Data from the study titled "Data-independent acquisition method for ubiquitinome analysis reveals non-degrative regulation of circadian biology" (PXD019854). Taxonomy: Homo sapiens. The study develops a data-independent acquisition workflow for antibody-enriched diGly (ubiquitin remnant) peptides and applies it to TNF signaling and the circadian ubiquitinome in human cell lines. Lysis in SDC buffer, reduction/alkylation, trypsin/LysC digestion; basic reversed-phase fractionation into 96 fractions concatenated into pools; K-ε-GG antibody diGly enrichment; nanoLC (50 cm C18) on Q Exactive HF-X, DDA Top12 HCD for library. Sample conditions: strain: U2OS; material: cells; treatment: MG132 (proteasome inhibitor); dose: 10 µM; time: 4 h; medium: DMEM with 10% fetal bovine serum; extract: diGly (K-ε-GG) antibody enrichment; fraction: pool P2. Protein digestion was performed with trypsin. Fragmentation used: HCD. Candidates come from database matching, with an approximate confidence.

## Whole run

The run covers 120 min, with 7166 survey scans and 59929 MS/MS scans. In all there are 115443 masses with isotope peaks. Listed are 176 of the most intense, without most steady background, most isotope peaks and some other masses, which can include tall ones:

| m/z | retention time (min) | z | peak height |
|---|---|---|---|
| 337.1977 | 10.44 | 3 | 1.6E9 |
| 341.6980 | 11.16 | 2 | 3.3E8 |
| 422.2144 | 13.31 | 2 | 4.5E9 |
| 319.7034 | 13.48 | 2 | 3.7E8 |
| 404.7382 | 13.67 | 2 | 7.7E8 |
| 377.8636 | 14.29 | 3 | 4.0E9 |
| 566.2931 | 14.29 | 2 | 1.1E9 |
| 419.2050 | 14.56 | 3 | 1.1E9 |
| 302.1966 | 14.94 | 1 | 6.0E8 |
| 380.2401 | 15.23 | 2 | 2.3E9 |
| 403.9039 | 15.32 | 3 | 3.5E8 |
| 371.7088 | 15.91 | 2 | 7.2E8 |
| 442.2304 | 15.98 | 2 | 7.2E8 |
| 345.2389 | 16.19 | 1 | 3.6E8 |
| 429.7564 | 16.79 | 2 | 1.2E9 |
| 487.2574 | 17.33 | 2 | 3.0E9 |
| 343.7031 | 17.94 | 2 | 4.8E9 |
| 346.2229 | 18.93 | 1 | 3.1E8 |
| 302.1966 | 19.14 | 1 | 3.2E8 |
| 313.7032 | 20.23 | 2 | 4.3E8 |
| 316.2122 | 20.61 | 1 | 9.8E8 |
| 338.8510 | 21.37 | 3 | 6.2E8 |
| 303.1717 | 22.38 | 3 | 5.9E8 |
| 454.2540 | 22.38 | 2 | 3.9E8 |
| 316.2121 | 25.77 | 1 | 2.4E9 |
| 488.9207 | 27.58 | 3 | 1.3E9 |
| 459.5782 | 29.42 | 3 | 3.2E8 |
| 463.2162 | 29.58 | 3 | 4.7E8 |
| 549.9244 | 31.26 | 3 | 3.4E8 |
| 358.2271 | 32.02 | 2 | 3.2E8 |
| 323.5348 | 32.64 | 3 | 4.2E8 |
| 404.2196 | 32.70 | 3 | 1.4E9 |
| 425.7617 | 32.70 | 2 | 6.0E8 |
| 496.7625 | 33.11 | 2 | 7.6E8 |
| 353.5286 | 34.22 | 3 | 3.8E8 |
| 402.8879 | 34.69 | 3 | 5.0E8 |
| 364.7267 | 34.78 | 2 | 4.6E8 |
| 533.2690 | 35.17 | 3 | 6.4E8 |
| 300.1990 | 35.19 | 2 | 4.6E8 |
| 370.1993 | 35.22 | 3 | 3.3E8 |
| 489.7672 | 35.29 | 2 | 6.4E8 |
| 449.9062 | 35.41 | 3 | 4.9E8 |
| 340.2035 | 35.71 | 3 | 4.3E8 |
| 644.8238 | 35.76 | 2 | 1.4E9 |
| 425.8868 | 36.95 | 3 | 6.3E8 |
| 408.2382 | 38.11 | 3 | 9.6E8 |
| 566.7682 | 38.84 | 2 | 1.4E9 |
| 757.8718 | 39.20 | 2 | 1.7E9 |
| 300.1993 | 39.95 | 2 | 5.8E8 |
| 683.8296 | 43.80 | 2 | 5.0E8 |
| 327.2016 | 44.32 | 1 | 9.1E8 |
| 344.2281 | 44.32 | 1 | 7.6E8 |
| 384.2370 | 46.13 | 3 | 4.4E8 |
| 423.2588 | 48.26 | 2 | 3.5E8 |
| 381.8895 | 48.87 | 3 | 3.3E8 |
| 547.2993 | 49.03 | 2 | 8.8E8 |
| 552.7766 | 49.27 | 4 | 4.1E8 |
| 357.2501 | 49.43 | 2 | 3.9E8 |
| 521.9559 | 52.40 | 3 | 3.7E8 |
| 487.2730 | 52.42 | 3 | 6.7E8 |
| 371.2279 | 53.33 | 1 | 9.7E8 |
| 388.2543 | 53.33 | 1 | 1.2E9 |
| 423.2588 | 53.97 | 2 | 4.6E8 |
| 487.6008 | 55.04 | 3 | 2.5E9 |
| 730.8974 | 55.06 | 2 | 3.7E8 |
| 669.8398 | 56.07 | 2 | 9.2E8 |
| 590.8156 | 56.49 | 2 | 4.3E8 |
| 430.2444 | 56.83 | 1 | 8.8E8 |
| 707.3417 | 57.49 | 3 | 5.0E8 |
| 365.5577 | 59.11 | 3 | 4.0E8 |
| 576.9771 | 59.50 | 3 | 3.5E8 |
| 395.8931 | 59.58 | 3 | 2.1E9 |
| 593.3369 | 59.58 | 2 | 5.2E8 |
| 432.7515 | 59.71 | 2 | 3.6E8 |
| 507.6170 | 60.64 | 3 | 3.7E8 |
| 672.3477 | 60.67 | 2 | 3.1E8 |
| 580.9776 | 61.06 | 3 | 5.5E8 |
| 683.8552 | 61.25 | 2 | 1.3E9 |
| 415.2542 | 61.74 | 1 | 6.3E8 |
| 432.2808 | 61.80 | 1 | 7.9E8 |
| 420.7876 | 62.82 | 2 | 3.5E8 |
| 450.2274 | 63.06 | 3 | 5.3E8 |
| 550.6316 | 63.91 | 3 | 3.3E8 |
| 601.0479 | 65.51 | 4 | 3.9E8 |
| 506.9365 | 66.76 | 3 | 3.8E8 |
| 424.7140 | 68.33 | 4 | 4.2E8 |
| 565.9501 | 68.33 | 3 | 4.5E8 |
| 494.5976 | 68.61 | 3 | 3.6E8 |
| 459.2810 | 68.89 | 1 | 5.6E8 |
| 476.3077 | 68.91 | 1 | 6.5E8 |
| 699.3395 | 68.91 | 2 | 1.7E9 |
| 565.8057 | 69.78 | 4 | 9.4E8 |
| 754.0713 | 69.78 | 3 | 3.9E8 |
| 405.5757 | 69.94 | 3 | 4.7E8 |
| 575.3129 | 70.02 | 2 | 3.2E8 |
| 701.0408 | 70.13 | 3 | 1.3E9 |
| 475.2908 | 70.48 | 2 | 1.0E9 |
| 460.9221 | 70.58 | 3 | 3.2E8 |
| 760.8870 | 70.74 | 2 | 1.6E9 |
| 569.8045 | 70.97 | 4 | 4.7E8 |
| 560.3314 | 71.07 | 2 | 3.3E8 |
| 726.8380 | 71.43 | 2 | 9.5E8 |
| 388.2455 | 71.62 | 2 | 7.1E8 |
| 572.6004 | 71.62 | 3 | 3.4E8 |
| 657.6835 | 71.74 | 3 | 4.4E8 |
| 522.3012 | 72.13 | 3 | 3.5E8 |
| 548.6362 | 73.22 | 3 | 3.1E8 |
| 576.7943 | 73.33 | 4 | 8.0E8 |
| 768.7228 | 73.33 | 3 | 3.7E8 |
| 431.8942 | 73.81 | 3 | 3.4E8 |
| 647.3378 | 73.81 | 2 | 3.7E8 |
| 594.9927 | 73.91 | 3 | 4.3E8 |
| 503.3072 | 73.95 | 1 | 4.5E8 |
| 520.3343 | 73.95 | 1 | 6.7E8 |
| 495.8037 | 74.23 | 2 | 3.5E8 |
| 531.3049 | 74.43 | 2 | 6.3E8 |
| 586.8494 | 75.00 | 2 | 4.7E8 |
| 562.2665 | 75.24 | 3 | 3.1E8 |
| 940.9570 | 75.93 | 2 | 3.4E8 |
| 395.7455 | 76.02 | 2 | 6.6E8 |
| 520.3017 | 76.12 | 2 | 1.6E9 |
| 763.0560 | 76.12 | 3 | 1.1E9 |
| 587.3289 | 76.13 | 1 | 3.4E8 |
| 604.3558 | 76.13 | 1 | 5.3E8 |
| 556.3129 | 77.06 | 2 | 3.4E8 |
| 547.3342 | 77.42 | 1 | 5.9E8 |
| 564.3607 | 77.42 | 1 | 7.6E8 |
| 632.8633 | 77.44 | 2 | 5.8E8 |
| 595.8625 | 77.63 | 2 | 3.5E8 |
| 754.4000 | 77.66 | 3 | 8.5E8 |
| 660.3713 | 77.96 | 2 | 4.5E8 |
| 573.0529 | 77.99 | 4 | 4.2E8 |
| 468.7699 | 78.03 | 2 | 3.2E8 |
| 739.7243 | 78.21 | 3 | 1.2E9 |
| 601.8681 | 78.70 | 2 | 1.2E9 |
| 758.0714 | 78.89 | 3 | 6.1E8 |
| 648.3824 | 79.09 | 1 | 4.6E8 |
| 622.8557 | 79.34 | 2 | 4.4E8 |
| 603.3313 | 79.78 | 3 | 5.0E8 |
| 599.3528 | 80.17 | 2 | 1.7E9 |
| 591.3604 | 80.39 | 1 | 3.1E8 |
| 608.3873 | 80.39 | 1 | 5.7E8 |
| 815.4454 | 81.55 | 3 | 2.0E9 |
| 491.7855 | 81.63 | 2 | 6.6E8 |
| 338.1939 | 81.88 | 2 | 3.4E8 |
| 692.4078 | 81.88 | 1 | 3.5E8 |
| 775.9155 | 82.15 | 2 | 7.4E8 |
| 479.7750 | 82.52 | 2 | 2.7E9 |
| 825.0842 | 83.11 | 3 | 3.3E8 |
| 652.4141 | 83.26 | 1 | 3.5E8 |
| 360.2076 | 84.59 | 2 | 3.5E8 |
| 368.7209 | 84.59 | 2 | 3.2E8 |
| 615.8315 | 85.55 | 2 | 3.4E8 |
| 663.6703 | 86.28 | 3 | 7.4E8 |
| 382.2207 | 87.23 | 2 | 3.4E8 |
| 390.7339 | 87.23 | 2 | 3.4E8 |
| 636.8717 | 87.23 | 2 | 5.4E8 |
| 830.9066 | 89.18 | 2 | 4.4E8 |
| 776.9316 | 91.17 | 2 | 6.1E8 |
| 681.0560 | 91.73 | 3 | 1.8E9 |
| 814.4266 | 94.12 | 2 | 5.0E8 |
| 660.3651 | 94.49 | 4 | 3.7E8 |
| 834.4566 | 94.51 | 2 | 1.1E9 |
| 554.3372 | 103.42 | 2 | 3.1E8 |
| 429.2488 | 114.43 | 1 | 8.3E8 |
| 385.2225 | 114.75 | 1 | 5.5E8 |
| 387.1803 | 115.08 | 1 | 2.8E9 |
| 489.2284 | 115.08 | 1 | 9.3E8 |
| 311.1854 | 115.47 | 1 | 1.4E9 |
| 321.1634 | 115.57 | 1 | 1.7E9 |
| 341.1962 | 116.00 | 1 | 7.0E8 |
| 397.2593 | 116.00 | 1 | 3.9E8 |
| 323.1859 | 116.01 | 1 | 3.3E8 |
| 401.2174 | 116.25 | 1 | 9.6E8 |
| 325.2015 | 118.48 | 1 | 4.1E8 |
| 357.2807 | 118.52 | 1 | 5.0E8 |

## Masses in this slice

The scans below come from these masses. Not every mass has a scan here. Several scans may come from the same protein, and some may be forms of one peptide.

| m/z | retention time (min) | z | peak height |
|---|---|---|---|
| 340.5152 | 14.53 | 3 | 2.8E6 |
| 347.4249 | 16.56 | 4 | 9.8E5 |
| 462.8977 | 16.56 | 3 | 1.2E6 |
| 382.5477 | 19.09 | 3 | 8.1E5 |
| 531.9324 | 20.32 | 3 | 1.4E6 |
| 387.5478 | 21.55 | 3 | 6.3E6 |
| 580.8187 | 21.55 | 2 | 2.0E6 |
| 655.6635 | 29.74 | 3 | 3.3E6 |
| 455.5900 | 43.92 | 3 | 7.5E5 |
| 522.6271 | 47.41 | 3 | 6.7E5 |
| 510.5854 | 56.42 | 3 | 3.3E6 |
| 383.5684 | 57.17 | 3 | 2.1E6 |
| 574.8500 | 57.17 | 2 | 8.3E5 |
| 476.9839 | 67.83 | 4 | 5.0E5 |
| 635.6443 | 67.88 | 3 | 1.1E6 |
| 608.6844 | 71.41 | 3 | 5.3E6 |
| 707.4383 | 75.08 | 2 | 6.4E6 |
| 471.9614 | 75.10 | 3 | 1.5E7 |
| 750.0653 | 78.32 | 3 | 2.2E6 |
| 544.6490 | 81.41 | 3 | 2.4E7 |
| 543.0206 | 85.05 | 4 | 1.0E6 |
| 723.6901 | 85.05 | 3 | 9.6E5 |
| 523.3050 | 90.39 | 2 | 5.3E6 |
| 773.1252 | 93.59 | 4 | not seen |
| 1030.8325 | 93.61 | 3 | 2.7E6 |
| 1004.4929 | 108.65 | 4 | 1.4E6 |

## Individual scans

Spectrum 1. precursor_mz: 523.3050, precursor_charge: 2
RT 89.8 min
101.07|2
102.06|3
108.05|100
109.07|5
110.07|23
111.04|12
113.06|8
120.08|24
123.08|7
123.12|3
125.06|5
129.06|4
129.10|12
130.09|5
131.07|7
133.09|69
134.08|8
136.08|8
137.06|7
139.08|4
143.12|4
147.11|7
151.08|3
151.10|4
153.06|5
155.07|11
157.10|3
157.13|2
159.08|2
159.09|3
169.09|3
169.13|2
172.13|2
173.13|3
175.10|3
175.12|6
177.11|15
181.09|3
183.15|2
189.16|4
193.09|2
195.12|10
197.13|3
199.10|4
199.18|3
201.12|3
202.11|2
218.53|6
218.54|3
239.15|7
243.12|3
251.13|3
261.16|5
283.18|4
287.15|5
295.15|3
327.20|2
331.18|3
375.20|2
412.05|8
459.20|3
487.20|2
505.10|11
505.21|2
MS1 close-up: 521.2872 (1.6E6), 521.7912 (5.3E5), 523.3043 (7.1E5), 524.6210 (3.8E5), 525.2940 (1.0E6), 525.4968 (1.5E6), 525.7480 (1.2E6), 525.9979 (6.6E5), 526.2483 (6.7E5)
Shortlist: no reliable match

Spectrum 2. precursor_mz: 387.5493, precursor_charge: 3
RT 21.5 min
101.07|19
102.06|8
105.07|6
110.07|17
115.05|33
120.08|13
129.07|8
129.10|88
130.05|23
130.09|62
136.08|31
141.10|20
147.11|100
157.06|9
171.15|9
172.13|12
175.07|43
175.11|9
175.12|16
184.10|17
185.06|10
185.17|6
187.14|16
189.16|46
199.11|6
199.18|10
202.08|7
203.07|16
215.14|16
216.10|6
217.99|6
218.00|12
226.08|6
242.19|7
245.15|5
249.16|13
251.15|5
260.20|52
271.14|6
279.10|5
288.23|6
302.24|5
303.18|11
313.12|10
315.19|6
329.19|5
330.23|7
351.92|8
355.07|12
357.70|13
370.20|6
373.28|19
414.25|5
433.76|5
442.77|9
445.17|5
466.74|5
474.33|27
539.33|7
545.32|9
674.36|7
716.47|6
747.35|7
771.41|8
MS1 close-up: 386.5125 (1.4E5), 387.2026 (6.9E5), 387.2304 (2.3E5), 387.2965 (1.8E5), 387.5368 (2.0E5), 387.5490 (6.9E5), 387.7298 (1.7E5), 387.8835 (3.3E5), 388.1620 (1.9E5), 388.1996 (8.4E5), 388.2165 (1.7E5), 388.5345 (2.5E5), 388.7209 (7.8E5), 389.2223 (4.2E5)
Shortlist:
* DSQNK[+114.0429]TLLK | 99%
Protein: Vacuolar protein sorting-associated protein 41 homolog (VPS41, P49754)
Ion assignments: {"101.07": "imm. Q", "129.10": "y1-H2O", "130.09": "y1-NH3", "147.11": "y1", "175.07": "a2", "185.06": "b2-H2O", "187.14": "y3^2+", "203.07": "b2", "242.19": "y2-H2O", "260.20": "y2", "313.12": "b3-H2O", "373.28": "y3", "445.17": "b4", "474.33": "y4", "716.47": "y5"}

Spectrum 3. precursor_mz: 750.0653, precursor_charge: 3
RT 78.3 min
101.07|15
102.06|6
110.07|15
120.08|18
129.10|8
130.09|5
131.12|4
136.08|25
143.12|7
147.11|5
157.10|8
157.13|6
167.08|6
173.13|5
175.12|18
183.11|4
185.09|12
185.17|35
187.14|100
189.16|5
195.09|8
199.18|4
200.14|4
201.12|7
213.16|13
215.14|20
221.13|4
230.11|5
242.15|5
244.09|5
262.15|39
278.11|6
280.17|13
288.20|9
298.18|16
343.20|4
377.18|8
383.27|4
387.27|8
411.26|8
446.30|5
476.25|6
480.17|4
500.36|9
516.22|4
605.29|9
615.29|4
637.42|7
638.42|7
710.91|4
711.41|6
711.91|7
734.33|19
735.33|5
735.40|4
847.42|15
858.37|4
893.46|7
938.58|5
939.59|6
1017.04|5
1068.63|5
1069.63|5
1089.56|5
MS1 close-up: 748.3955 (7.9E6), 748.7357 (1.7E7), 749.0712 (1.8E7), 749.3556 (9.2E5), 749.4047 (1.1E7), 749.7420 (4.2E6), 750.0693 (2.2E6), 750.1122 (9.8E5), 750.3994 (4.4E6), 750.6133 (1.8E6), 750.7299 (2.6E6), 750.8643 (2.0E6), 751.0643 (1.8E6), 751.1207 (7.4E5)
Shortlist:
* IVPSLLFNM[+15.9949]QK[+114.0429]IEEVDSR | 90%
Protein: Protein EFR3 homolog A (EFR3A, Q14156)
Ion assignments: {"101.07": "imm. Q", "102.06": "imm. E", "120.08": "imm. F", "175.12": "y1", "185.17": "a2", "213.16": "b2", "230.11": "y4-NH3^2+", "262.15": "y2", "280.17": "int(PSL-H2O)", "298.18": "int(PSL)", "377.18": "y3", "411.26": "int(PSLL)", "476.25": "y4", "605.29": "y5", "734.33": "y6", "847.42": "y7", "1089.56": "y8"}

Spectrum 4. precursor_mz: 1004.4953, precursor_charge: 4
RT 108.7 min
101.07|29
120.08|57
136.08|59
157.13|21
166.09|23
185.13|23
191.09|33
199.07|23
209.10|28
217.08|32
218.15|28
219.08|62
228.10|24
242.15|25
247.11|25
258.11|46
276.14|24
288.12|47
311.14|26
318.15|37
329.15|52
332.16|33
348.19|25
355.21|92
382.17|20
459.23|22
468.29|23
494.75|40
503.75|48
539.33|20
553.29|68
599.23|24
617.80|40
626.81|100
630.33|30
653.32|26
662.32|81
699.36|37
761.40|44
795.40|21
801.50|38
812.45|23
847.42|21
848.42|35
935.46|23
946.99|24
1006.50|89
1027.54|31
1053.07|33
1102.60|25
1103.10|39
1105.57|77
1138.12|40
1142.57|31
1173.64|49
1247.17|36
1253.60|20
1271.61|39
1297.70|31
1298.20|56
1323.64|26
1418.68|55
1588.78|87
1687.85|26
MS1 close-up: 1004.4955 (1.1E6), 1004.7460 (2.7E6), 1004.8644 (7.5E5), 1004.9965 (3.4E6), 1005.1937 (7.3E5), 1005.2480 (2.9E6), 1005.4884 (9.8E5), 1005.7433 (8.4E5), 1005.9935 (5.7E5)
Shortlist:
* TDLRFQSSAVM[+15.9949]ALQEASEAYLVGLFEDTNLC[+57.0215]AIHAK | 99%
Protein: Histone H3.2 (H3C15, Q71DI3)
Ion assignments: {"101.07": "imm. Q", "120.08": "imm. F", "136.08": "imm. Y", "157.13": "int(AL-CO)", "185.13": "int(AL)", "191.09": "int(M[+15.9949]A-CO)", "199.07": "b2-H2O", "209.10": "int(HA)", "217.08": "b2", "218.15": "y2", "219.08": "int(M[+15.9949]A)", "242.15": "int(LQ)", "247.11": "int(VM[+15.9949])", "258.11": "int(QE)", "276.14": "int(FQ)", "288.12": "int(EAS)", "311.14": "int(QEA-H2O)", "318.15": "int(AVM[+15.9949])", "329.15": "int(QEA)", "332.16": "int(M[+15.9949]AL)", "348.19": "int(AYL)", "355.21": "y3", "459.23": "b8-H2O^2+", "468.29": "y4", "494.75": "b9-H2O^2+", "503.75": "b9^2+", "539.33": "y5", "553.29": "b10^2+", "617.80": "b11-H2O^2+", "626.81": "b11^2+", "653.32": "b12-H2O^2+", "662.32": "b12^2+", "699.36": "y6", "761.40": "b6", "812.45": "y7", "847.42": "b15^2+", "848.42": "b7", "935.46": "b8", "1006.50": "b9", "1027.54": "y9", "1105.57": "b10", "1142.57": "y10", "1253.60": "y11-H2O", "1271.61": "y11", "1323.64": "b12", "1418.68": "y12", "1588.78": "y14", "1687.85": "y15"}

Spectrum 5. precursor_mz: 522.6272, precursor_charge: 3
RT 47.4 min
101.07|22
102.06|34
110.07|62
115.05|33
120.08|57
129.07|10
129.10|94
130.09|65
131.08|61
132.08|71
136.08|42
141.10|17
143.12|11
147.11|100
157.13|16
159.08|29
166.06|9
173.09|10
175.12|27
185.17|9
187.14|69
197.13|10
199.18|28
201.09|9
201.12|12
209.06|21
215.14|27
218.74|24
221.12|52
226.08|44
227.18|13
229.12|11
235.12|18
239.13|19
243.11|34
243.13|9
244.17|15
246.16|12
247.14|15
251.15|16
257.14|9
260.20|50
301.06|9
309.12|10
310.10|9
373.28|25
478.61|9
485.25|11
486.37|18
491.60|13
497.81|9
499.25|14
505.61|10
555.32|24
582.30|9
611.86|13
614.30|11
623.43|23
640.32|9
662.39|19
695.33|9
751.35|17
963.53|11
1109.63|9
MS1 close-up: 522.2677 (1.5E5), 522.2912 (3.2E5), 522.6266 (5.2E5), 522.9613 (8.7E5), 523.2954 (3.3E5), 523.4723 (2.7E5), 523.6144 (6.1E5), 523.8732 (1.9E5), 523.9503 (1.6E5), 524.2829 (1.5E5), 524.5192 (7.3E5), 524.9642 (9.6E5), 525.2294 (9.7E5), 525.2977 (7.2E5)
Shortlist:
* NQTLDEK[+114.0429]HLLLK | 99%
Protein: Uncharacterized protein C19orf44 (C19orf44, Q9H6X5)
Ion assignments: {"101.07": "imm. Q", "102.06": "imm. E", "110.07": "imm. H", "129.10": "y1-H2O", "130.09": "y1-NH3", "147.11": "y1", "187.14": "y3^2+", "226.08": "b2-NH3", "243.11": "b2", "260.20": "y2", "373.28": "y3", "486.37": "y4", "497.81": "y7^2+", "555.32": "y8^2+", "611.86": "y9^2+", "623.43": "y5", "662.39": "y10^2+", "1109.63": "y8"}

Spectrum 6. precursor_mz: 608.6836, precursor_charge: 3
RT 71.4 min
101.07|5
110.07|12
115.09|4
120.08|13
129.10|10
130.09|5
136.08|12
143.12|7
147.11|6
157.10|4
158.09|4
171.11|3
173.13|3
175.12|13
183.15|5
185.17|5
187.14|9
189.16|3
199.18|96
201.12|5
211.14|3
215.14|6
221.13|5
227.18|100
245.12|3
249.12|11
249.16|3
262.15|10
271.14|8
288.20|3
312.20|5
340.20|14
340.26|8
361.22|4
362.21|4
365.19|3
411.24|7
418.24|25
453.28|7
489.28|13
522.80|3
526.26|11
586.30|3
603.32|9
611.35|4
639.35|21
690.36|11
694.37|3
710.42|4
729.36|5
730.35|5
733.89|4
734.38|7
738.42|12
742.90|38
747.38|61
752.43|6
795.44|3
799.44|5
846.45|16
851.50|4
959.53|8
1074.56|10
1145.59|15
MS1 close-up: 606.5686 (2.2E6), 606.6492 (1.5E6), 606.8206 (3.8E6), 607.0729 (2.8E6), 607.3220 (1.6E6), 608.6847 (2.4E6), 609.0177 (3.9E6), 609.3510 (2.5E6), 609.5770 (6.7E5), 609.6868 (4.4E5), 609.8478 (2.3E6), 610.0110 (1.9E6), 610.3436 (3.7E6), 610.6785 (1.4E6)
Shortlist:
* LLLPK[+114.0429]ADLVGSNAGVSR | 99%
Protein: Uncharacterized aarF domain-containing protein kinase 2 (ADCK2, Q7Z695)
Ion assignments: {"129.10": "int(VG-CO)", "157.10": "int(VG)", "158.09": "y1-NH3", "175.12": "y1", "183.15": "int(LP-CO)", "199.18": "a2", "211.14": "int(LP)", "227.18": "b2", "245.12": "y2-NH3", "262.15": "y2", "312.20": "int(PK[+114.0429]-CO)", "340.20": "int(PK[+114.0429])", "340.26": "b3", "361.22": "y3", "365.19": "y8-H2O^2+", "411.24": "int(PK[+114.0429]A)", "418.24": "y4", "453.28": "int(LPK[+114.0429])", "489.28": "y5", "526.26": "int(PK[+114.0429]AD)", "586.30": "y6-NH3", "603.32": "y6", "639.35": "int(PK[+114.0429]ADL)", "690.36": "y7", "694.37": "y13^2+", "729.36": "y8-H2O", "730.35": "y8-NH3", "733.89": "y14-H2O^2+", "734.38": "y14-NH3^2+", "738.42": "int(PK[+114.0429]ADLV)", "742.90": "y14^2+", "747.38": "y8", "799.44": "y15^2+", "846.45": "y9", "959.53": "y10", "1074.56": "y11", "1145.59": "y12"}

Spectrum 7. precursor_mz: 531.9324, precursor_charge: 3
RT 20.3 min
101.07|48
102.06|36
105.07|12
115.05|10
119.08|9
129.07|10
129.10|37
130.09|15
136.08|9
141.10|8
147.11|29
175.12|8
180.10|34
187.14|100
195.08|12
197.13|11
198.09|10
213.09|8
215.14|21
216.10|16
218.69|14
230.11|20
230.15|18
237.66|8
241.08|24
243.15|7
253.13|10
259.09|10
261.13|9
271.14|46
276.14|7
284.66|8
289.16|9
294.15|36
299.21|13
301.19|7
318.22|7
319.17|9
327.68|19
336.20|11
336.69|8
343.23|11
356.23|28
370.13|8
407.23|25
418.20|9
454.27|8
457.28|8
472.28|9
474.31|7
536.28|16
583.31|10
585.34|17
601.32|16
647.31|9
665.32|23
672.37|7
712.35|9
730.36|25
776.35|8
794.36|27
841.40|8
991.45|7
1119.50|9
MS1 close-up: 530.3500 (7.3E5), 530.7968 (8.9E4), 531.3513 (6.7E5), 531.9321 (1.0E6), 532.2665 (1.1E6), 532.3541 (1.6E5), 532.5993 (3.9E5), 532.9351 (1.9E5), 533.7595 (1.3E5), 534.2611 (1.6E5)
Shortlist:
* LK[+114.0429]TQSQEEELM[+15.9949]K | 99%
Protein: Ewing's tumor-associated antigen 1 (ETAA1, Q9NY74)
Ion assignments: {"101.07": "imm. Q", "102.06": "imm. E", "129.10": "y1-H2O", "130.09": "y1-NH3", "147.11": "y1", "230.15": "y2-CH4SO", "276.14": "y2-H2O", "284.66": "b4-NH3^2+", "294.15": "y2", "327.68": "b5-H2O^2+", "336.69": "b5^2+", "343.23": "y3-CH4SO", "356.23": "b2", "407.23": "y3", "457.28": "b3", "536.28": "y4", "585.34": "b4", "601.32": "y5-CH4SO", "647.31": "y5-H2O", "665.32": "y5", "672.37": "b5", "730.36": "y6-CH4SO", "776.35": "y6-H2O", "794.36": "y6", "991.45": "y8-H2O", "1119.50": "y9-H2O"}

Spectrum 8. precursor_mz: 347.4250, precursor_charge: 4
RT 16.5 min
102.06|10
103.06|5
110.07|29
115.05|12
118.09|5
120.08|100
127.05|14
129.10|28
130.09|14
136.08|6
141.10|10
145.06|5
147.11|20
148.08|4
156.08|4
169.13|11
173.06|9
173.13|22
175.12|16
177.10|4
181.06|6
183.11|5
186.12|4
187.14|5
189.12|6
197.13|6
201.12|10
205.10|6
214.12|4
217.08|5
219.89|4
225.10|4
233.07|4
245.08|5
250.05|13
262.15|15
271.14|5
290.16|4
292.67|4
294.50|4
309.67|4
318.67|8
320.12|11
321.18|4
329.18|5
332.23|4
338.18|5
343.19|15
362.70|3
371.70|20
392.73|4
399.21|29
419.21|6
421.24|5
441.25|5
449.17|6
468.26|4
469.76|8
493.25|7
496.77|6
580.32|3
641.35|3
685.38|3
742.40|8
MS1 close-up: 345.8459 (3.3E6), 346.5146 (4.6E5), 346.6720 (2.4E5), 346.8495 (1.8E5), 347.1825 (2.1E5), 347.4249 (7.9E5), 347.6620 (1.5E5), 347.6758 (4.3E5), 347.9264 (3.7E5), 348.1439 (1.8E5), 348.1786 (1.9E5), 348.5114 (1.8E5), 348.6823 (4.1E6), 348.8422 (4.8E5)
Shortlist:
* FGDEPVTK[+114.0429]HSR | 99%
Protein: Acetyl-coenzyme A synthetase, cytoplasmic (ACSS2, Q9NR19)
Ion assignments: {"102.06": "imm. E", "110.07": "imm. H", "120.08": "imm. F", "145.06": "int(GD-CO)", "169.13": "int(PV-CO)", "173.06": "int(GD)", "173.13": "int(VT-CO)", "175.12": "y1", "177.10": "a2", "183.11": "int(VT-H2O)", "197.13": "int(PV)", "201.12": "int(VT)", "205.10": "b2", "217.08": "int(DE-CO)", "225.10": "int(HS)", "245.08": "int(DE)", "262.15": "y2", "320.12": "b3", "321.18": "y4^2+", "362.70": "y5-H2O^2+", "371.70": "y5^2+", "399.21": "y3", "421.24": "y6^2+", "449.17": "b4", "469.76": "y7^2+", "580.32": "int(VTK[+114.0429]H)", "641.35": "y4", "742.40": "y5"}

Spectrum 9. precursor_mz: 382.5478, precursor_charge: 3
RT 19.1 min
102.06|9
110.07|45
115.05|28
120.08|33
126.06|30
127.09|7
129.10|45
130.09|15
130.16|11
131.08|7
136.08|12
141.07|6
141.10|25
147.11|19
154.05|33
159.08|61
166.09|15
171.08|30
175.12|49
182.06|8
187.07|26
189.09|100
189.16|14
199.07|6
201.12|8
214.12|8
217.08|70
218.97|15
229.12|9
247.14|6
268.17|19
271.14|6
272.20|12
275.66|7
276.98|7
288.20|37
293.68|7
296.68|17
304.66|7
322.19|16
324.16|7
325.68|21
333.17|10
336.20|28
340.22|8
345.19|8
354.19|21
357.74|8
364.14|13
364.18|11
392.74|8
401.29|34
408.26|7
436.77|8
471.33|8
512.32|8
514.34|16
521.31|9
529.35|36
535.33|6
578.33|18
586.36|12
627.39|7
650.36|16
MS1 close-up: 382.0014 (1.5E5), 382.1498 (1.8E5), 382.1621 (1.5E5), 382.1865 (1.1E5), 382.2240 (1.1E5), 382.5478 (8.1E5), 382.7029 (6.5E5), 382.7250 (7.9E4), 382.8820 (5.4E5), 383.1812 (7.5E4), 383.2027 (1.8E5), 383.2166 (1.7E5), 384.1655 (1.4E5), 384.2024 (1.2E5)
Shortlist:
* SEASK[+114.0429]QIIR | 99%
Protein: Unconventional myosin-XVI (MYO16, Q9Y6X6)
Ion assignments: {"102.06": "imm. E", "175.12": "y1", "189.09": "a2", "199.07": "b2-H2O", "217.08": "b2", "288.20": "y2", "364.18": "b6-H2O^2+", "401.29": "y3", "512.32": "y4-NH3", "529.35": "y4"}

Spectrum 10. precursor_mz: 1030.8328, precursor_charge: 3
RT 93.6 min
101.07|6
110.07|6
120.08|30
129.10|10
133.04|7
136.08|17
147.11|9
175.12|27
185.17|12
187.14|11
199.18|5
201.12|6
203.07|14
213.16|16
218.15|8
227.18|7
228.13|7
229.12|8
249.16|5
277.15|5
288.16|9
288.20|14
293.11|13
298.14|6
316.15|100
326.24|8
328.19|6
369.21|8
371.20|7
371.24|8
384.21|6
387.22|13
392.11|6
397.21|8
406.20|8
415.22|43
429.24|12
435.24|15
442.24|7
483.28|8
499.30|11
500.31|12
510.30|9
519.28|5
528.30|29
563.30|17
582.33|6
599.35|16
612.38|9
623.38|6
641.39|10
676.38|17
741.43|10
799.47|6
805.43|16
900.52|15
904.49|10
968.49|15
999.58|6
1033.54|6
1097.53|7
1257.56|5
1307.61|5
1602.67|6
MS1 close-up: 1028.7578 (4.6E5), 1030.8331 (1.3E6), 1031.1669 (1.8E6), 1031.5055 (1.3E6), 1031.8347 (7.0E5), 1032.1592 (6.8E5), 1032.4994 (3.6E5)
Shortlist:
* SDLVLLYELK[+114.0429]QAC[+57.0215]ANC[+57.0215]EYELQM[+15.9949]LR picked at isotope +1 | 98%
Protein: DNA methyltransferase 1-associated protein 1 (DMAP1, Q9NPF5)
Ion assignments: {"101.07": "imm. Q", "133.04": "imm. C(cam)", "136.08": "imm. Y", "175.12": "y1", "185.17": "int(LV-CO)", "199.18": "int(LL-CO)", "201.12": "int(DL-CO)", "203.07": "b2", "213.16": "int(LV)", "227.18": "int(LL)", "229.12": "int(DL)", "249.16": "int(LY-CO)", "277.15": "int(LY)", "288.16": "a3", "288.20": "y2", "293.11": "int(YE)", "298.14": "b3-H2O", "316.15": "b3", "326.24": "int(LVL)", "328.19": "int(DLV)", "371.20": "int(K[+114.0429]Q)", "371.24": "y3-CH4SO", "387.22": "a4", "397.21": "b4-H2O", "406.20": "int(LYE)", "415.22": "b4", "435.24": "y3", "442.24": "int(K[+114.0429]QA)", "499.30": "y4-CH4SO", "500.31": "a5", "510.30": "b5-H2O", "519.28": "int(LLYE)", "528.30": "b5", "563.30": "y4", "612.38": "y5-CH4SO", "623.38": "b6-H2O", "641.39": "b6", "676.38": "y5", "741.43": "y6-CH4SO", "805.43": "y6", "904.49": "y7-CH4SO", "968.49": "y7", "1033.54": "y8-CH4SO", "1097.53": "y8", "1257.56": "y9", "1307.61": "y10-CH4SO", "1602.67": "y12"}

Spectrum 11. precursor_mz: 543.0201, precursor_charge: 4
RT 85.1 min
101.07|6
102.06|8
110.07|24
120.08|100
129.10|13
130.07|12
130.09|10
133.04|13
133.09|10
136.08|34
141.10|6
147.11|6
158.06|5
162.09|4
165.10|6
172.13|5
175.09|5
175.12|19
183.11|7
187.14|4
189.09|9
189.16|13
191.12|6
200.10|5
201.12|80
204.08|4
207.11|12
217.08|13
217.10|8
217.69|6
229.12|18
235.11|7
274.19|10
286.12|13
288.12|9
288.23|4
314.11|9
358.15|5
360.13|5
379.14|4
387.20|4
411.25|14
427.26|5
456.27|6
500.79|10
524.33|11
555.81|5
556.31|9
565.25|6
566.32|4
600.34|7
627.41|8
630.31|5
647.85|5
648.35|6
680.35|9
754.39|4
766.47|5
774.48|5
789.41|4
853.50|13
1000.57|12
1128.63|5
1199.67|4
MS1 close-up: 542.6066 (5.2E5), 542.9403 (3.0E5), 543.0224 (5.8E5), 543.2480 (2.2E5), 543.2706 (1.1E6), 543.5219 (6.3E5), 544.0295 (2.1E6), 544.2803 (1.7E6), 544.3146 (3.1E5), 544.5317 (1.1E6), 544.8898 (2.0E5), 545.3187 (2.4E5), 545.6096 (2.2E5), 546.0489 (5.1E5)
Shortlist:
* DLFSEAFC[+57.0215]AQFSK[+114.0429]LHVR | 99%
Protein: Uncharacterized aarF domain-containing protein kinase 2 (ADCK2, Q7Z695)
Ion assignments: {"101.07": "imm. Q", "102.06": "imm. E", "110.07": "imm. H", "120.08": "imm. F", "133.04": "imm. C(cam)", "175.12": "y1", "189.09": "int(SE-CO)", "200.10": "int(AQ)", "201.12": "a2", "207.11": "int(FS-CO)", "217.08": "int(SE)", "217.10": "int(FS-H2O)", "229.12": "b2", "235.11": "int(FS)", "274.19": "y2", "288.12": "int(SEA)", "360.13": "int(C[+57.0215]AQ)", "379.14": "int(AFC[+57.0215])", "411.25": "y3", "427.26": "y6^2+", "500.79": "y7^2+", "524.33": "y4", "555.81": "y8-H2O^2+", "556.31": "y8-NH3^2+", "600.34": "y9^2+", "680.35": "y10^2+", "766.47": "y5", "789.41": "y12^2+", "853.50": "y6", "1000.57": "y7", "1128.63": "y8", "1199.67": "y9"}

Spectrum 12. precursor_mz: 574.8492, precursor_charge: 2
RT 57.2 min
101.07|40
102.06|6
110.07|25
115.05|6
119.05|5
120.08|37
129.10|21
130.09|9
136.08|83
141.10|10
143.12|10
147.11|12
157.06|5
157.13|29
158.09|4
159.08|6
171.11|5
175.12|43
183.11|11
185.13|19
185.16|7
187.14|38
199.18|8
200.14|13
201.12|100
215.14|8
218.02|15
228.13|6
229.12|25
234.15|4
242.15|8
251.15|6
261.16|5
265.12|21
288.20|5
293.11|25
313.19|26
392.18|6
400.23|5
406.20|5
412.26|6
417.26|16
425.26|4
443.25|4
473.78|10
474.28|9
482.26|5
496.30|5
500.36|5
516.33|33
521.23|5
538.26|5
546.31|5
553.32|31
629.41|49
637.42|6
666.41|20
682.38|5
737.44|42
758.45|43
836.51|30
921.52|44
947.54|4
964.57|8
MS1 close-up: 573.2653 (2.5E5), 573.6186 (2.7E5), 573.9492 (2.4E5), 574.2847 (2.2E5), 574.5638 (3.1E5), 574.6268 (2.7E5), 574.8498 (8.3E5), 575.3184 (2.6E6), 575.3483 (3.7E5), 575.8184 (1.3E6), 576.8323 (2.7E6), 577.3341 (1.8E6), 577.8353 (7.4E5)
Shortlist:
* ALQVALGAHLR | 99%
Protein: 5-taurinomethyluridine-[tRNA] synthase subunit GTPB3, mitochondrial (GTPBP3, Q969Y2)
Ion assignments: {"101.07": "imm. Q", "110.07": "imm. H", "157.13": "a2", "158.09": "y1-NH3", "175.12": "y1", "185.13": "b2", "242.15": "int(ALG)", "288.20": "y2", "313.19": "b3", "412.26": "b4", "425.26": "y3", "474.28": "y9-NH3^2+", "496.30": "y4", "553.32": "y5", "666.41": "y6", "737.44": "y7", "836.51": "y8", "947.54": "y9-NH3", "964.57": "y9"}

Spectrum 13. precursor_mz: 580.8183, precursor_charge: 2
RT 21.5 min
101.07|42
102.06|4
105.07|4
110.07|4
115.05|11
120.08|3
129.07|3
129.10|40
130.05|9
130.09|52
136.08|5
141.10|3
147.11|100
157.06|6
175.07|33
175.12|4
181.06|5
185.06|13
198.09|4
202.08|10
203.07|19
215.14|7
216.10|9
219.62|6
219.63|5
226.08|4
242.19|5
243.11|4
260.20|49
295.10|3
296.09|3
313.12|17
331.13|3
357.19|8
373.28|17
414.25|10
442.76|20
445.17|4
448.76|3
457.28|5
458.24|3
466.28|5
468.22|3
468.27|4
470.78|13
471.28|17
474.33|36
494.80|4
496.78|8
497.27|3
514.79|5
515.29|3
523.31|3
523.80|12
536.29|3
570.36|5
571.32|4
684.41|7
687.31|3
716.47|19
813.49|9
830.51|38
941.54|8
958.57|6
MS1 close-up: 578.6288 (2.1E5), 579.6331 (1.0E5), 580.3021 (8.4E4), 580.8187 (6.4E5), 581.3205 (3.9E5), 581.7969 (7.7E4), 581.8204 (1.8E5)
The same neutral mass as scan 2, in a different charge state and at about the same time. Recurring here: scan 2's b2, b4, y1, y2, y3, y4 and y5.
Shortlist:
* DSQNK[+114.0429]TLLK | 99%
Protein: Vacuolar protein sorting-associated protein 41 homolog (VPS41, P49754)
Ion assignments: {"101.07": "imm. Q", "129.10": "y1-H2O", "130.09": "y1-NH3", "147.11": "y1", "175.07": "a2", "185.06": "b2-H2O", "198.09": "int(SQ-H2O)", "203.07": "b2", "215.14": "int(TL)", "216.10": "int(SQ)", "242.19": "y2-H2O", "243.11": "int(QN)", "260.20": "y2", "313.12": "b3-H2O", "331.13": "b3", "357.19": "int(NK[+114.0429])", "373.28": "y3", "445.17": "b4", "457.28": "int(K[+114.0429]TL)", "458.24": "int(NK[+114.0429]T)", "470.78": "y7-H2O^2+", "471.28": "y7-NH3^2+", "474.33": "y4", "514.79": "y8-NH3^2+", "523.31": "y8^2+", "570.36": "int(K[+114.0429]TLL)", "571.32": "int(NK[+114.0429]TL)", "687.31": "b5", "716.47": "y5", "813.49": "y6-NH3", "830.51": "y6", "941.54": "y7-NH3", "958.57": "y7"}

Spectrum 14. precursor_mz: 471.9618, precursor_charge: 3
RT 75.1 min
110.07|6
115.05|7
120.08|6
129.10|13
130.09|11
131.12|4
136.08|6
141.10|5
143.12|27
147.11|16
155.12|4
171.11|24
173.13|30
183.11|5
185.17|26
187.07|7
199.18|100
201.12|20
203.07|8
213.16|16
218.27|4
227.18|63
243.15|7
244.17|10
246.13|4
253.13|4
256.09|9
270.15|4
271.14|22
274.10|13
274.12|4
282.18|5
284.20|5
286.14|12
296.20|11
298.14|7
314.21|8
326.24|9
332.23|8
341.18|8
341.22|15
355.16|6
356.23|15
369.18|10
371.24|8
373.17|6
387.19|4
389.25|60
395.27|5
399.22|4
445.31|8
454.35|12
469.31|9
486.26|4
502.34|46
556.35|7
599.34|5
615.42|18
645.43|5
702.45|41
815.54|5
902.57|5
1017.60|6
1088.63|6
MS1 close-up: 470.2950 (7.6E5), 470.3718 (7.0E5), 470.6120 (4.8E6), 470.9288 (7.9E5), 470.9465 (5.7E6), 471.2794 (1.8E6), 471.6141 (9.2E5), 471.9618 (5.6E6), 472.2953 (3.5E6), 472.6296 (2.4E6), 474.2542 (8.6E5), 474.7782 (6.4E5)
Shortlist:
* ILVADSLSLLK[+114.0429]K | 99%
Protein: Vacuolar protein sorting-associated protein 41 homolog (VPS41, P49754)
Ion assignments: {"129.10": "y1-H2O", "130.09": "y1-NH3", "143.12": "int(VA-CO)", "147.11": "y1", "171.11": "int(VA)", "173.13": "int(SL-CO)", "183.11": "int(SL-H2O)", "185.17": "int(LV-CO)", "187.07": "int(AD)", "199.18": "a2", "201.12": "int(SL)", "203.07": "int(DS)", "213.16": "int(LV)", "227.18": "b2", "256.09": "int(ADS-H2O)", "274.10": "int(ADS)", "284.20": "int(LVA)", "286.14": "int(VAD)", "296.20": "int(LSL-H2O)", "314.21": "int(LSL)", "326.24": "b3", "356.23": "int(LK[+114.0429])", "371.24": "y2-H2O", "373.17": "int(VADS)", "387.19": "int(ADSL)", "389.25": "y2", "399.22": "int(LVAD)", "469.31": "int(LLK[+114.0429])", "502.34": "y3", "556.35": "int(SLLK[+114.0429])", "599.34": "b6", "615.42": "y4", "702.45": "y5", "815.54": "y6", "902.57": "y7", "1017.60": "y8", "1088.63": "y9"}

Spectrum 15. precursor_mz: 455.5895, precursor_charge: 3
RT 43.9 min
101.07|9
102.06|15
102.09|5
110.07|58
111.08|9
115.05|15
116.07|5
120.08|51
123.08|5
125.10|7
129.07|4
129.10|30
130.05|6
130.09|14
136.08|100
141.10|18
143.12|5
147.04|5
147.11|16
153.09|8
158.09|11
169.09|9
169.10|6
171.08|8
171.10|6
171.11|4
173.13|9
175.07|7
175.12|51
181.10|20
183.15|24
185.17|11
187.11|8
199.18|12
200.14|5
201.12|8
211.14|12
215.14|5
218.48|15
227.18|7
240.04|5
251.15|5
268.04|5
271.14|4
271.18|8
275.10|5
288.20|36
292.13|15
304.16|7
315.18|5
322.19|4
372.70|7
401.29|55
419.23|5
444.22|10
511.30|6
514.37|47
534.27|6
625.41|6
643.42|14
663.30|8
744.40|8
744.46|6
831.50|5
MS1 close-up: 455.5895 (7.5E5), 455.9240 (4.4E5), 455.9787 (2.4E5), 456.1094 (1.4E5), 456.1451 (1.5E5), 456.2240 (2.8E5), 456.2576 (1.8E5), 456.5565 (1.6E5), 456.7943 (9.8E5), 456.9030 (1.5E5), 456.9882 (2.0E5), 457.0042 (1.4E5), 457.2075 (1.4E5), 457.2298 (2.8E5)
Shortlist:
* YQK[+114.0429]STELLIR | 99%
Protein: Histone H3.2 (H3C15, Q71DI3) (or a close relative)
Ion assignments: {"101.07": "imm. Q", "102.06": "imm. E", "136.08": "imm. Y", "158.09": "y1-NH3", "175.12": "y1", "199.18": "int(LL-CO)", "227.18": "int(LL)", "271.18": "y2-NH3", "275.10": "b2-NH3", "288.20": "y2", "292.13": "b2", "401.29": "y3", "514.37": "y4", "534.27": "b3", "625.41": "y5-H2O", "643.42": "y5", "744.46": "y6", "831.50": "y7"}

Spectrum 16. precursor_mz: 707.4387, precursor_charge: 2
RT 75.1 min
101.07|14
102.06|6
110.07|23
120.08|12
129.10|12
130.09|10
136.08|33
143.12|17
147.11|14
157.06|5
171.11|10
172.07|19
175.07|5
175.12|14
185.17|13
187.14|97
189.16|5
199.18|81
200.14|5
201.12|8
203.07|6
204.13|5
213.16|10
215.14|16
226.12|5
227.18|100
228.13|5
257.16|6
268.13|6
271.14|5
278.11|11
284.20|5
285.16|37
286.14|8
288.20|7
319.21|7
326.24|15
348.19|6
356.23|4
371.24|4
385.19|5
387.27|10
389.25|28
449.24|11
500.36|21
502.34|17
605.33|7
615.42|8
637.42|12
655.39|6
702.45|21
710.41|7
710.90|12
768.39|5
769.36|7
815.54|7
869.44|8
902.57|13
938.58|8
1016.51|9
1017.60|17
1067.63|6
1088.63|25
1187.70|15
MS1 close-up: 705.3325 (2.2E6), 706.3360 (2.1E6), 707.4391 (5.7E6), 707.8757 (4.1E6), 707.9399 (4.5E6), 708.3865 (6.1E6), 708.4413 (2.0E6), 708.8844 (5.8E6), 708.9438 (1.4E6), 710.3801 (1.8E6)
Same neutral mass as scan 14, at another charge and at about the same time. The peaks in common include that scan's y2, y3, y4, y5, y6, y7, y8 and y9.
Shortlist:
* ILVADSLSLLK[+114.0429]K | 99%
Protein: Vacuolar protein sorting-associated protein 41 homolog (VPS41, P49754)
Ion assignments: {"129.10": "y1-H2O", "130.09": "y1-NH3", "147.11": "y1", "199.18": "a2", "227.18": "b2", "284.20": "int(LVA)", "286.14": "int(VAD)", "326.24": "b3", "371.24": "y2-H2O", "389.25": "y2", "502.34": "y3", "615.42": "y4", "702.45": "y5", "815.54": "y6", "902.57": "y7", "1017.60": "y8", "1088.63": "y9", "1187.70": "y10"}

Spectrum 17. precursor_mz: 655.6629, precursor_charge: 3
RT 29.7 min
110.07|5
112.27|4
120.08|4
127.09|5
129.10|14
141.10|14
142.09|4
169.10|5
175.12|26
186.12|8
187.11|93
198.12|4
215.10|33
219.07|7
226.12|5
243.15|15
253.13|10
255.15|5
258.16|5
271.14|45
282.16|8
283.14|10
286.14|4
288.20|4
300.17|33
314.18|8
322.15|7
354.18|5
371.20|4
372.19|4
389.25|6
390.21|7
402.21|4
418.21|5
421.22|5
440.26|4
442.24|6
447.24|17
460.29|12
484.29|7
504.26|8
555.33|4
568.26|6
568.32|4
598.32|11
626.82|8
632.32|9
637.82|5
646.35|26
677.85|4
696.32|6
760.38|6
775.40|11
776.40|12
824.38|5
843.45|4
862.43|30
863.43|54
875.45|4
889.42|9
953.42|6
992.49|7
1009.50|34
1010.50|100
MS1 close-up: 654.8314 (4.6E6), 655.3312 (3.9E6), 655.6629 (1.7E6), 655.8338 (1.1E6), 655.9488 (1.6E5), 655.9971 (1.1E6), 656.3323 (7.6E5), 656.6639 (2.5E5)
Shortlist: unassigned

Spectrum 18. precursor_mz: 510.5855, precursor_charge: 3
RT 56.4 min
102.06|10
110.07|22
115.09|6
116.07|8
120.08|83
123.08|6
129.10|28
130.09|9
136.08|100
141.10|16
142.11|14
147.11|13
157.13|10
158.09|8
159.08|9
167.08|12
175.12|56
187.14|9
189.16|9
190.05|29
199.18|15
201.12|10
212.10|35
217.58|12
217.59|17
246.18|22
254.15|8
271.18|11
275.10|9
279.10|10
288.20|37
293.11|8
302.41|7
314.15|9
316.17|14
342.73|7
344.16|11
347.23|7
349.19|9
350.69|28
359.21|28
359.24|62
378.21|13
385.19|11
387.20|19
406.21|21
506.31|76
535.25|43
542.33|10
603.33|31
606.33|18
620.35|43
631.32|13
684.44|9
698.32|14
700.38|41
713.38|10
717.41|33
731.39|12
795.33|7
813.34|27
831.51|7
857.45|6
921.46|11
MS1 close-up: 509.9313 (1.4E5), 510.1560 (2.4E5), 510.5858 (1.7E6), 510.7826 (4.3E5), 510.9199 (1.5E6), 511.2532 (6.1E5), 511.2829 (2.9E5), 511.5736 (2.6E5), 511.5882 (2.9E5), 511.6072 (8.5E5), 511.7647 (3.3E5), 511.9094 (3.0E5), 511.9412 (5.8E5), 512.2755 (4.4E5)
Shortlist:
* K[+114.0429]YEYDPNFAIR | 99%
Protein: 5'-nucleotidase domain-containing protein 3 (NT5DC3, Q86UY8)
Ion assignments: {"102.06": "imm. E", "120.08": "imm. F", "136.08": "imm. Y", "158.09": "y1-NH3", "175.12": "y1", "212.10": "int(PN)", "271.18": "y2-NH3", "275.10": "int(YE-H2O)", "279.10": "int(YD)", "288.20": "y2", "293.11": "int(YE)", "350.69": "y6-NH3^2+", "359.21": "y6^2+", "359.24": "y3", "378.21": "a2", "406.21": "b2", "506.31": "y4", "535.25": "b3", "603.33": "y5-NH3", "620.35": "y5", "698.32": "b4", "700.38": "y6-NH3", "717.41": "y6", "795.33": "b5-H2O", "813.34": "b5"}

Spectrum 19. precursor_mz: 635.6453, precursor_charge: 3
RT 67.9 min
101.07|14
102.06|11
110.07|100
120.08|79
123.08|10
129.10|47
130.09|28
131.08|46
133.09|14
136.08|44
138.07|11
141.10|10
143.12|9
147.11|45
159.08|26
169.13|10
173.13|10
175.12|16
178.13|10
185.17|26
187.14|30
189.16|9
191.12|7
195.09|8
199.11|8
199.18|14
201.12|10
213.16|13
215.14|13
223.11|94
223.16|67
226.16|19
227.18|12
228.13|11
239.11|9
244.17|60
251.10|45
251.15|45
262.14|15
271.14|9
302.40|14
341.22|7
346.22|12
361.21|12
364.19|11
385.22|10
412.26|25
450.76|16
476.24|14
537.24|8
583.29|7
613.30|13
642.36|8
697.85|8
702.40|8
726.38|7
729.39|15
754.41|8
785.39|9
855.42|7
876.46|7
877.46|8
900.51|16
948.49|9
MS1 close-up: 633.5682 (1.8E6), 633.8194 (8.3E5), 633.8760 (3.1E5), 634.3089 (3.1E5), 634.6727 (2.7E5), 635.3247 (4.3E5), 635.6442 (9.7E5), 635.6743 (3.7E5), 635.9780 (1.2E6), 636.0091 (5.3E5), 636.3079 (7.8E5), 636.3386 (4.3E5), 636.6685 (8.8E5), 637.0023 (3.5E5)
Shortlist:
* SALK[+114.0429]M[+15.9949]IM[+15.9949]EELHDVDK | 99%
Protein: Vacuolar protein sorting-associated protein 41 homolog (VPS41, P49754)
Ion assignments: {"102.06": "imm. E", "110.07": "imm. H", "129.10": "y1-H2O", "130.09": "y1-NH3", "131.08": "a2", "147.11": "y1", "159.08": "b2", "244.17": "a3", "262.14": "y2", "361.21": "y3", "476.24": "y4", "613.30": "y5", "726.38": "y6", "855.42": "y7"}

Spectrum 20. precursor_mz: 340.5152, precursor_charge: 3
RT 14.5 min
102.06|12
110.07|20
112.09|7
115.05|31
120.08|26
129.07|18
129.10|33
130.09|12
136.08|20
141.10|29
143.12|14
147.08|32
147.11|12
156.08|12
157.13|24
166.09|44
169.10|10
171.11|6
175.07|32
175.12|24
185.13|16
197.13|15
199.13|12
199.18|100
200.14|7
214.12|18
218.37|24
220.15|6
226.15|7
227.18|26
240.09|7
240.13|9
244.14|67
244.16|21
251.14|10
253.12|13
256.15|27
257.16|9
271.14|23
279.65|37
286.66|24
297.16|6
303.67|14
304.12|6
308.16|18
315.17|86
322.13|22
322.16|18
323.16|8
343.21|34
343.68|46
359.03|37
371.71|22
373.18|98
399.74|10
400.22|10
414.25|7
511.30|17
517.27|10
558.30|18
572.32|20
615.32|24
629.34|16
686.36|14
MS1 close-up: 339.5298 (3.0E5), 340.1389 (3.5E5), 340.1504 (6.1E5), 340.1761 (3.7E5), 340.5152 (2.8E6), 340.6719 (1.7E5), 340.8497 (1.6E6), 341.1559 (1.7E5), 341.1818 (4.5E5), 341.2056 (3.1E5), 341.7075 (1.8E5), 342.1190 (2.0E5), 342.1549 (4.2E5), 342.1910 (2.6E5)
Shortlist: unknown

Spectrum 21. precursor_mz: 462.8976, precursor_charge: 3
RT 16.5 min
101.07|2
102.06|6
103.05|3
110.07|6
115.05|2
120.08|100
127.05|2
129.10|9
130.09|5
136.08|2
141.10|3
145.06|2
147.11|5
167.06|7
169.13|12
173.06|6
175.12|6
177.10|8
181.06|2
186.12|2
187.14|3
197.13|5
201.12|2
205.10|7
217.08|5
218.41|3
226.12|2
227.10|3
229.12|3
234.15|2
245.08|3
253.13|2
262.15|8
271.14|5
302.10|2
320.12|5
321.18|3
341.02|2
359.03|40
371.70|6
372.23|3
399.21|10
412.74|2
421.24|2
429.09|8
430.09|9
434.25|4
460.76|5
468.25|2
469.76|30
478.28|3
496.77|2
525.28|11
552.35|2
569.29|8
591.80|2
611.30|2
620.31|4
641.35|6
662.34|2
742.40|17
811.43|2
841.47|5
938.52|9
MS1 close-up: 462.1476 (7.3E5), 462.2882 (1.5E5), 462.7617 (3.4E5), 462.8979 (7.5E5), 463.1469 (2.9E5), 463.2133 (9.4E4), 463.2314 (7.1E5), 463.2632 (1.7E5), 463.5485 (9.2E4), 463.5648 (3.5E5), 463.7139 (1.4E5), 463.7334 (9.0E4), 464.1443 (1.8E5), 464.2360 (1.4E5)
The same neutral mass as scan 8, in a different charge state and at about the same time. Shared peaks include that scan's y2, y3, y4, y4^2+, y5, y5^2+, y6^2+ and y7^2+.
Shortlist:
* FGDEPVTK[+114.0429]HSR | 99%
Protein: Acetyl-coenzyme A synthetase, cytoplasmic (ACSS2, Q9NR19)
Ion assignments: {"102.06": "imm. E", "110.07": "imm. H", "120.08": "imm. F", "145.06": "int(GD-CO)", "169.13": "int(PV-CO)", "173.06": "int(GD)", "175.12": "y1", "177.10": "a2", "197.13": "int(PV)", "201.12": "int(VT)", "205.10": "b2", "217.08": "int(DE-CO)", "227.10": "int(EP)", "245.08": "int(DE)", "262.15": "y2", "302.10": "int(GDE)", "320.12": "b3", "321.18": "y4^2+", "371.70": "y5^2+", "399.21": "y3", "421.24": "y6^2+", "460.76": "y7-H2O^2+", "469.76": "y7^2+", "525.28": "y8-H2O^2+", "591.80": "y9^2+", "611.30": "y10-H2O^2+", "620.31": "y10^2+", "641.35": "y4", "742.40": "y5", "841.47": "y6", "938.52": "y7"}

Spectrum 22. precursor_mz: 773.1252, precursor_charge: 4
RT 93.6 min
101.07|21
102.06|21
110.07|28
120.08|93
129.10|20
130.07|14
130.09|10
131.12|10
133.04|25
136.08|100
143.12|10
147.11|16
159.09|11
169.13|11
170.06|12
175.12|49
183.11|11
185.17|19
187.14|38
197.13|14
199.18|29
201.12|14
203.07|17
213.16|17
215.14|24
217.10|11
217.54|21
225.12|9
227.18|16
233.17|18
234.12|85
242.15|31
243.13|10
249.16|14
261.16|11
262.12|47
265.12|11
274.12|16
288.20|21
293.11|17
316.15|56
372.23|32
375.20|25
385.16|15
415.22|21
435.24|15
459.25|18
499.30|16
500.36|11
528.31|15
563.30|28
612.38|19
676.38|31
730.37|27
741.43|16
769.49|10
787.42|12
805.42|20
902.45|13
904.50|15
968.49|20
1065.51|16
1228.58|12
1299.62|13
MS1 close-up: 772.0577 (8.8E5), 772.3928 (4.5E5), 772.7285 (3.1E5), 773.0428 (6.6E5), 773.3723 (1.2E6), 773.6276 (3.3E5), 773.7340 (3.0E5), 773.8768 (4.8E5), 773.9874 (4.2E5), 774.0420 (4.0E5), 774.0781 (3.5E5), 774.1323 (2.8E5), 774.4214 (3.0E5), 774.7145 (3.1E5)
Shortlist:
* SDLVLLYELK[+114.0429]QAC[+57.0215]ANC[+57.0215]EYELQM[+15.9949]LR | 90%
Protein: DNA methyltransferase 1-associated protein 1 (DMAP1, Q9NPF5)
Ion assignments: {"101.07": "imm. Q", "102.06": "imm. E", "133.04": "imm. C(cam)", "136.08": "imm. Y", "175.12": "y1", "203.07": "b2", "288.20": "y2", "316.15": "b3", "415.22": "b4", "435.24": "y3", "499.30": "y4-CH4SO", "528.31": "b5", "563.30": "y4", "612.38": "y5-CH4SO", "676.38": "y5", "741.43": "y6-CH4SO", "787.42": "y6-H2O", "805.42": "y6", "968.49": "y7"}

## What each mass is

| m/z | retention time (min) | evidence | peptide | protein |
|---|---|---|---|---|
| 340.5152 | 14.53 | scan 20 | unlabelled | - |
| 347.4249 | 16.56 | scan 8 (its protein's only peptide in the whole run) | FGDEPVTK[+114.0429]HSR | ACSS2 (rests on one peptide) |
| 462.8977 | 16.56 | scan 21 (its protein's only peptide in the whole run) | FGDEPVTK[+114.0429]HSR | ACSS2 (rests on one peptide) |
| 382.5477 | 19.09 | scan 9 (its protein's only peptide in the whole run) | SEASK[+114.0429]QIIR | MYO16 (rests on one peptide) |
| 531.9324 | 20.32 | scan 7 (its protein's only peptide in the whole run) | LK[+114.0429]TQSQEEELM[+15.9949]K | ETAA1 (rests on one peptide) |
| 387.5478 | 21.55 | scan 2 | DSQNK[+114.0429]TLLK | VPS41 |
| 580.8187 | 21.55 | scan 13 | DSQNK[+114.0429]TLLK | VPS41 |
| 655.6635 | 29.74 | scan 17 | unlabelled | - |
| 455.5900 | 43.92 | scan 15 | YQK[+114.0429]STELLIR | H3C15 (or a close relative) |
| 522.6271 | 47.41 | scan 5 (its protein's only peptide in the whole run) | NQTLDEK[+114.0429]HLLLK | C19orf44 (rests on one peptide) |
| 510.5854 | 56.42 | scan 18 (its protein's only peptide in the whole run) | K[+114.0429]YEYDPNFAIR | NT5DC3 (rests on one peptide) |
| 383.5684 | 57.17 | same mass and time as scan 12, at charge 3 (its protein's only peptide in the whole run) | ALQVALGAHLR | GTPBP3 (rests on one peptide) |
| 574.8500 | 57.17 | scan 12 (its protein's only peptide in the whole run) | ALQVALGAHLR | GTPBP3 (rests on one peptide) |
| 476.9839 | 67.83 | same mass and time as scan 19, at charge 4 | SALK[+114.0429]M[+15.9949]IM[+15.9949]EELHDVDK | VPS41 |
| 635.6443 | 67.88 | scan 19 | SALK[+114.0429]M[+15.9949]IM[+15.9949]EELHDVDK | VPS41 |
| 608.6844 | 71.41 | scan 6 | LLLPK[+114.0429]ADLVGSNAGVSR | ADCK2 |
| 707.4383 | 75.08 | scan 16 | ILVADSLSLLK[+114.0429]K | VPS41 |
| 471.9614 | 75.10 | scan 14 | ILVADSLSLLK[+114.0429]K | VPS41 |
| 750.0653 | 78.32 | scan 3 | IVPSLLFNM[+15.9949]QK[+114.0429]IEEVDSR | EFR3A |
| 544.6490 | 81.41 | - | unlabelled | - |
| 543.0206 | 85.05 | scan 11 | DLFSEAFC[+57.0215]AQFSK[+114.0429]LHVR | ADCK2 |
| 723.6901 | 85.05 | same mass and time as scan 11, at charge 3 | DLFSEAFC[+57.0215]AQFSK[+114.0429]LHVR | ADCK2 |
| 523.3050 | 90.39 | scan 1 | unlabelled | - |
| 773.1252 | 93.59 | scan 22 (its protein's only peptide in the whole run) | SDLVLLYELK[+114.0429]QAC[+57.0215]ANC[+57.0215]EYELQM[+15.9949]LR | DMAP1 (rests on one peptide) |
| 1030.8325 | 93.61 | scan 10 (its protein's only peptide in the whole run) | SDLVLLYELK[+114.0429]QAC[+57.0215]ANC[+57.0215]EYELQM[+15.9949]LR picked at isotope +1 | DMAP1 (rests on one peptide) |
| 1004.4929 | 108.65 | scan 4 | TDLRFQSSAVM[+15.9949]ALQEASEAYLVGLFEDTNLC[+57.0215]AIHAK | H3C15 |

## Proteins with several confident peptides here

- Scans 2, 13, 14, 16 and 19: 3 peptides of Vacuolar protein sorting-associated protein 41 homolog (VPS41, P49754). These scans cover residues 504-512, 668-682 and 763-774 of its 854 residues.
- Scans 4 and 15: 2 peptides of Histone H3.2 (H3C15, Q71DI3). These scans cover residues 55-64 and 81-116 of its 136 residues. 1 of the peptides could also come from a close relative.
- Scans 6 and 11: 2 peptides of Uncharacterized aarF domain-containing protein kinase 2 (ADCK2, Q7Z695). These scans cover residues 157-173 and 276-292 of its 626 residues.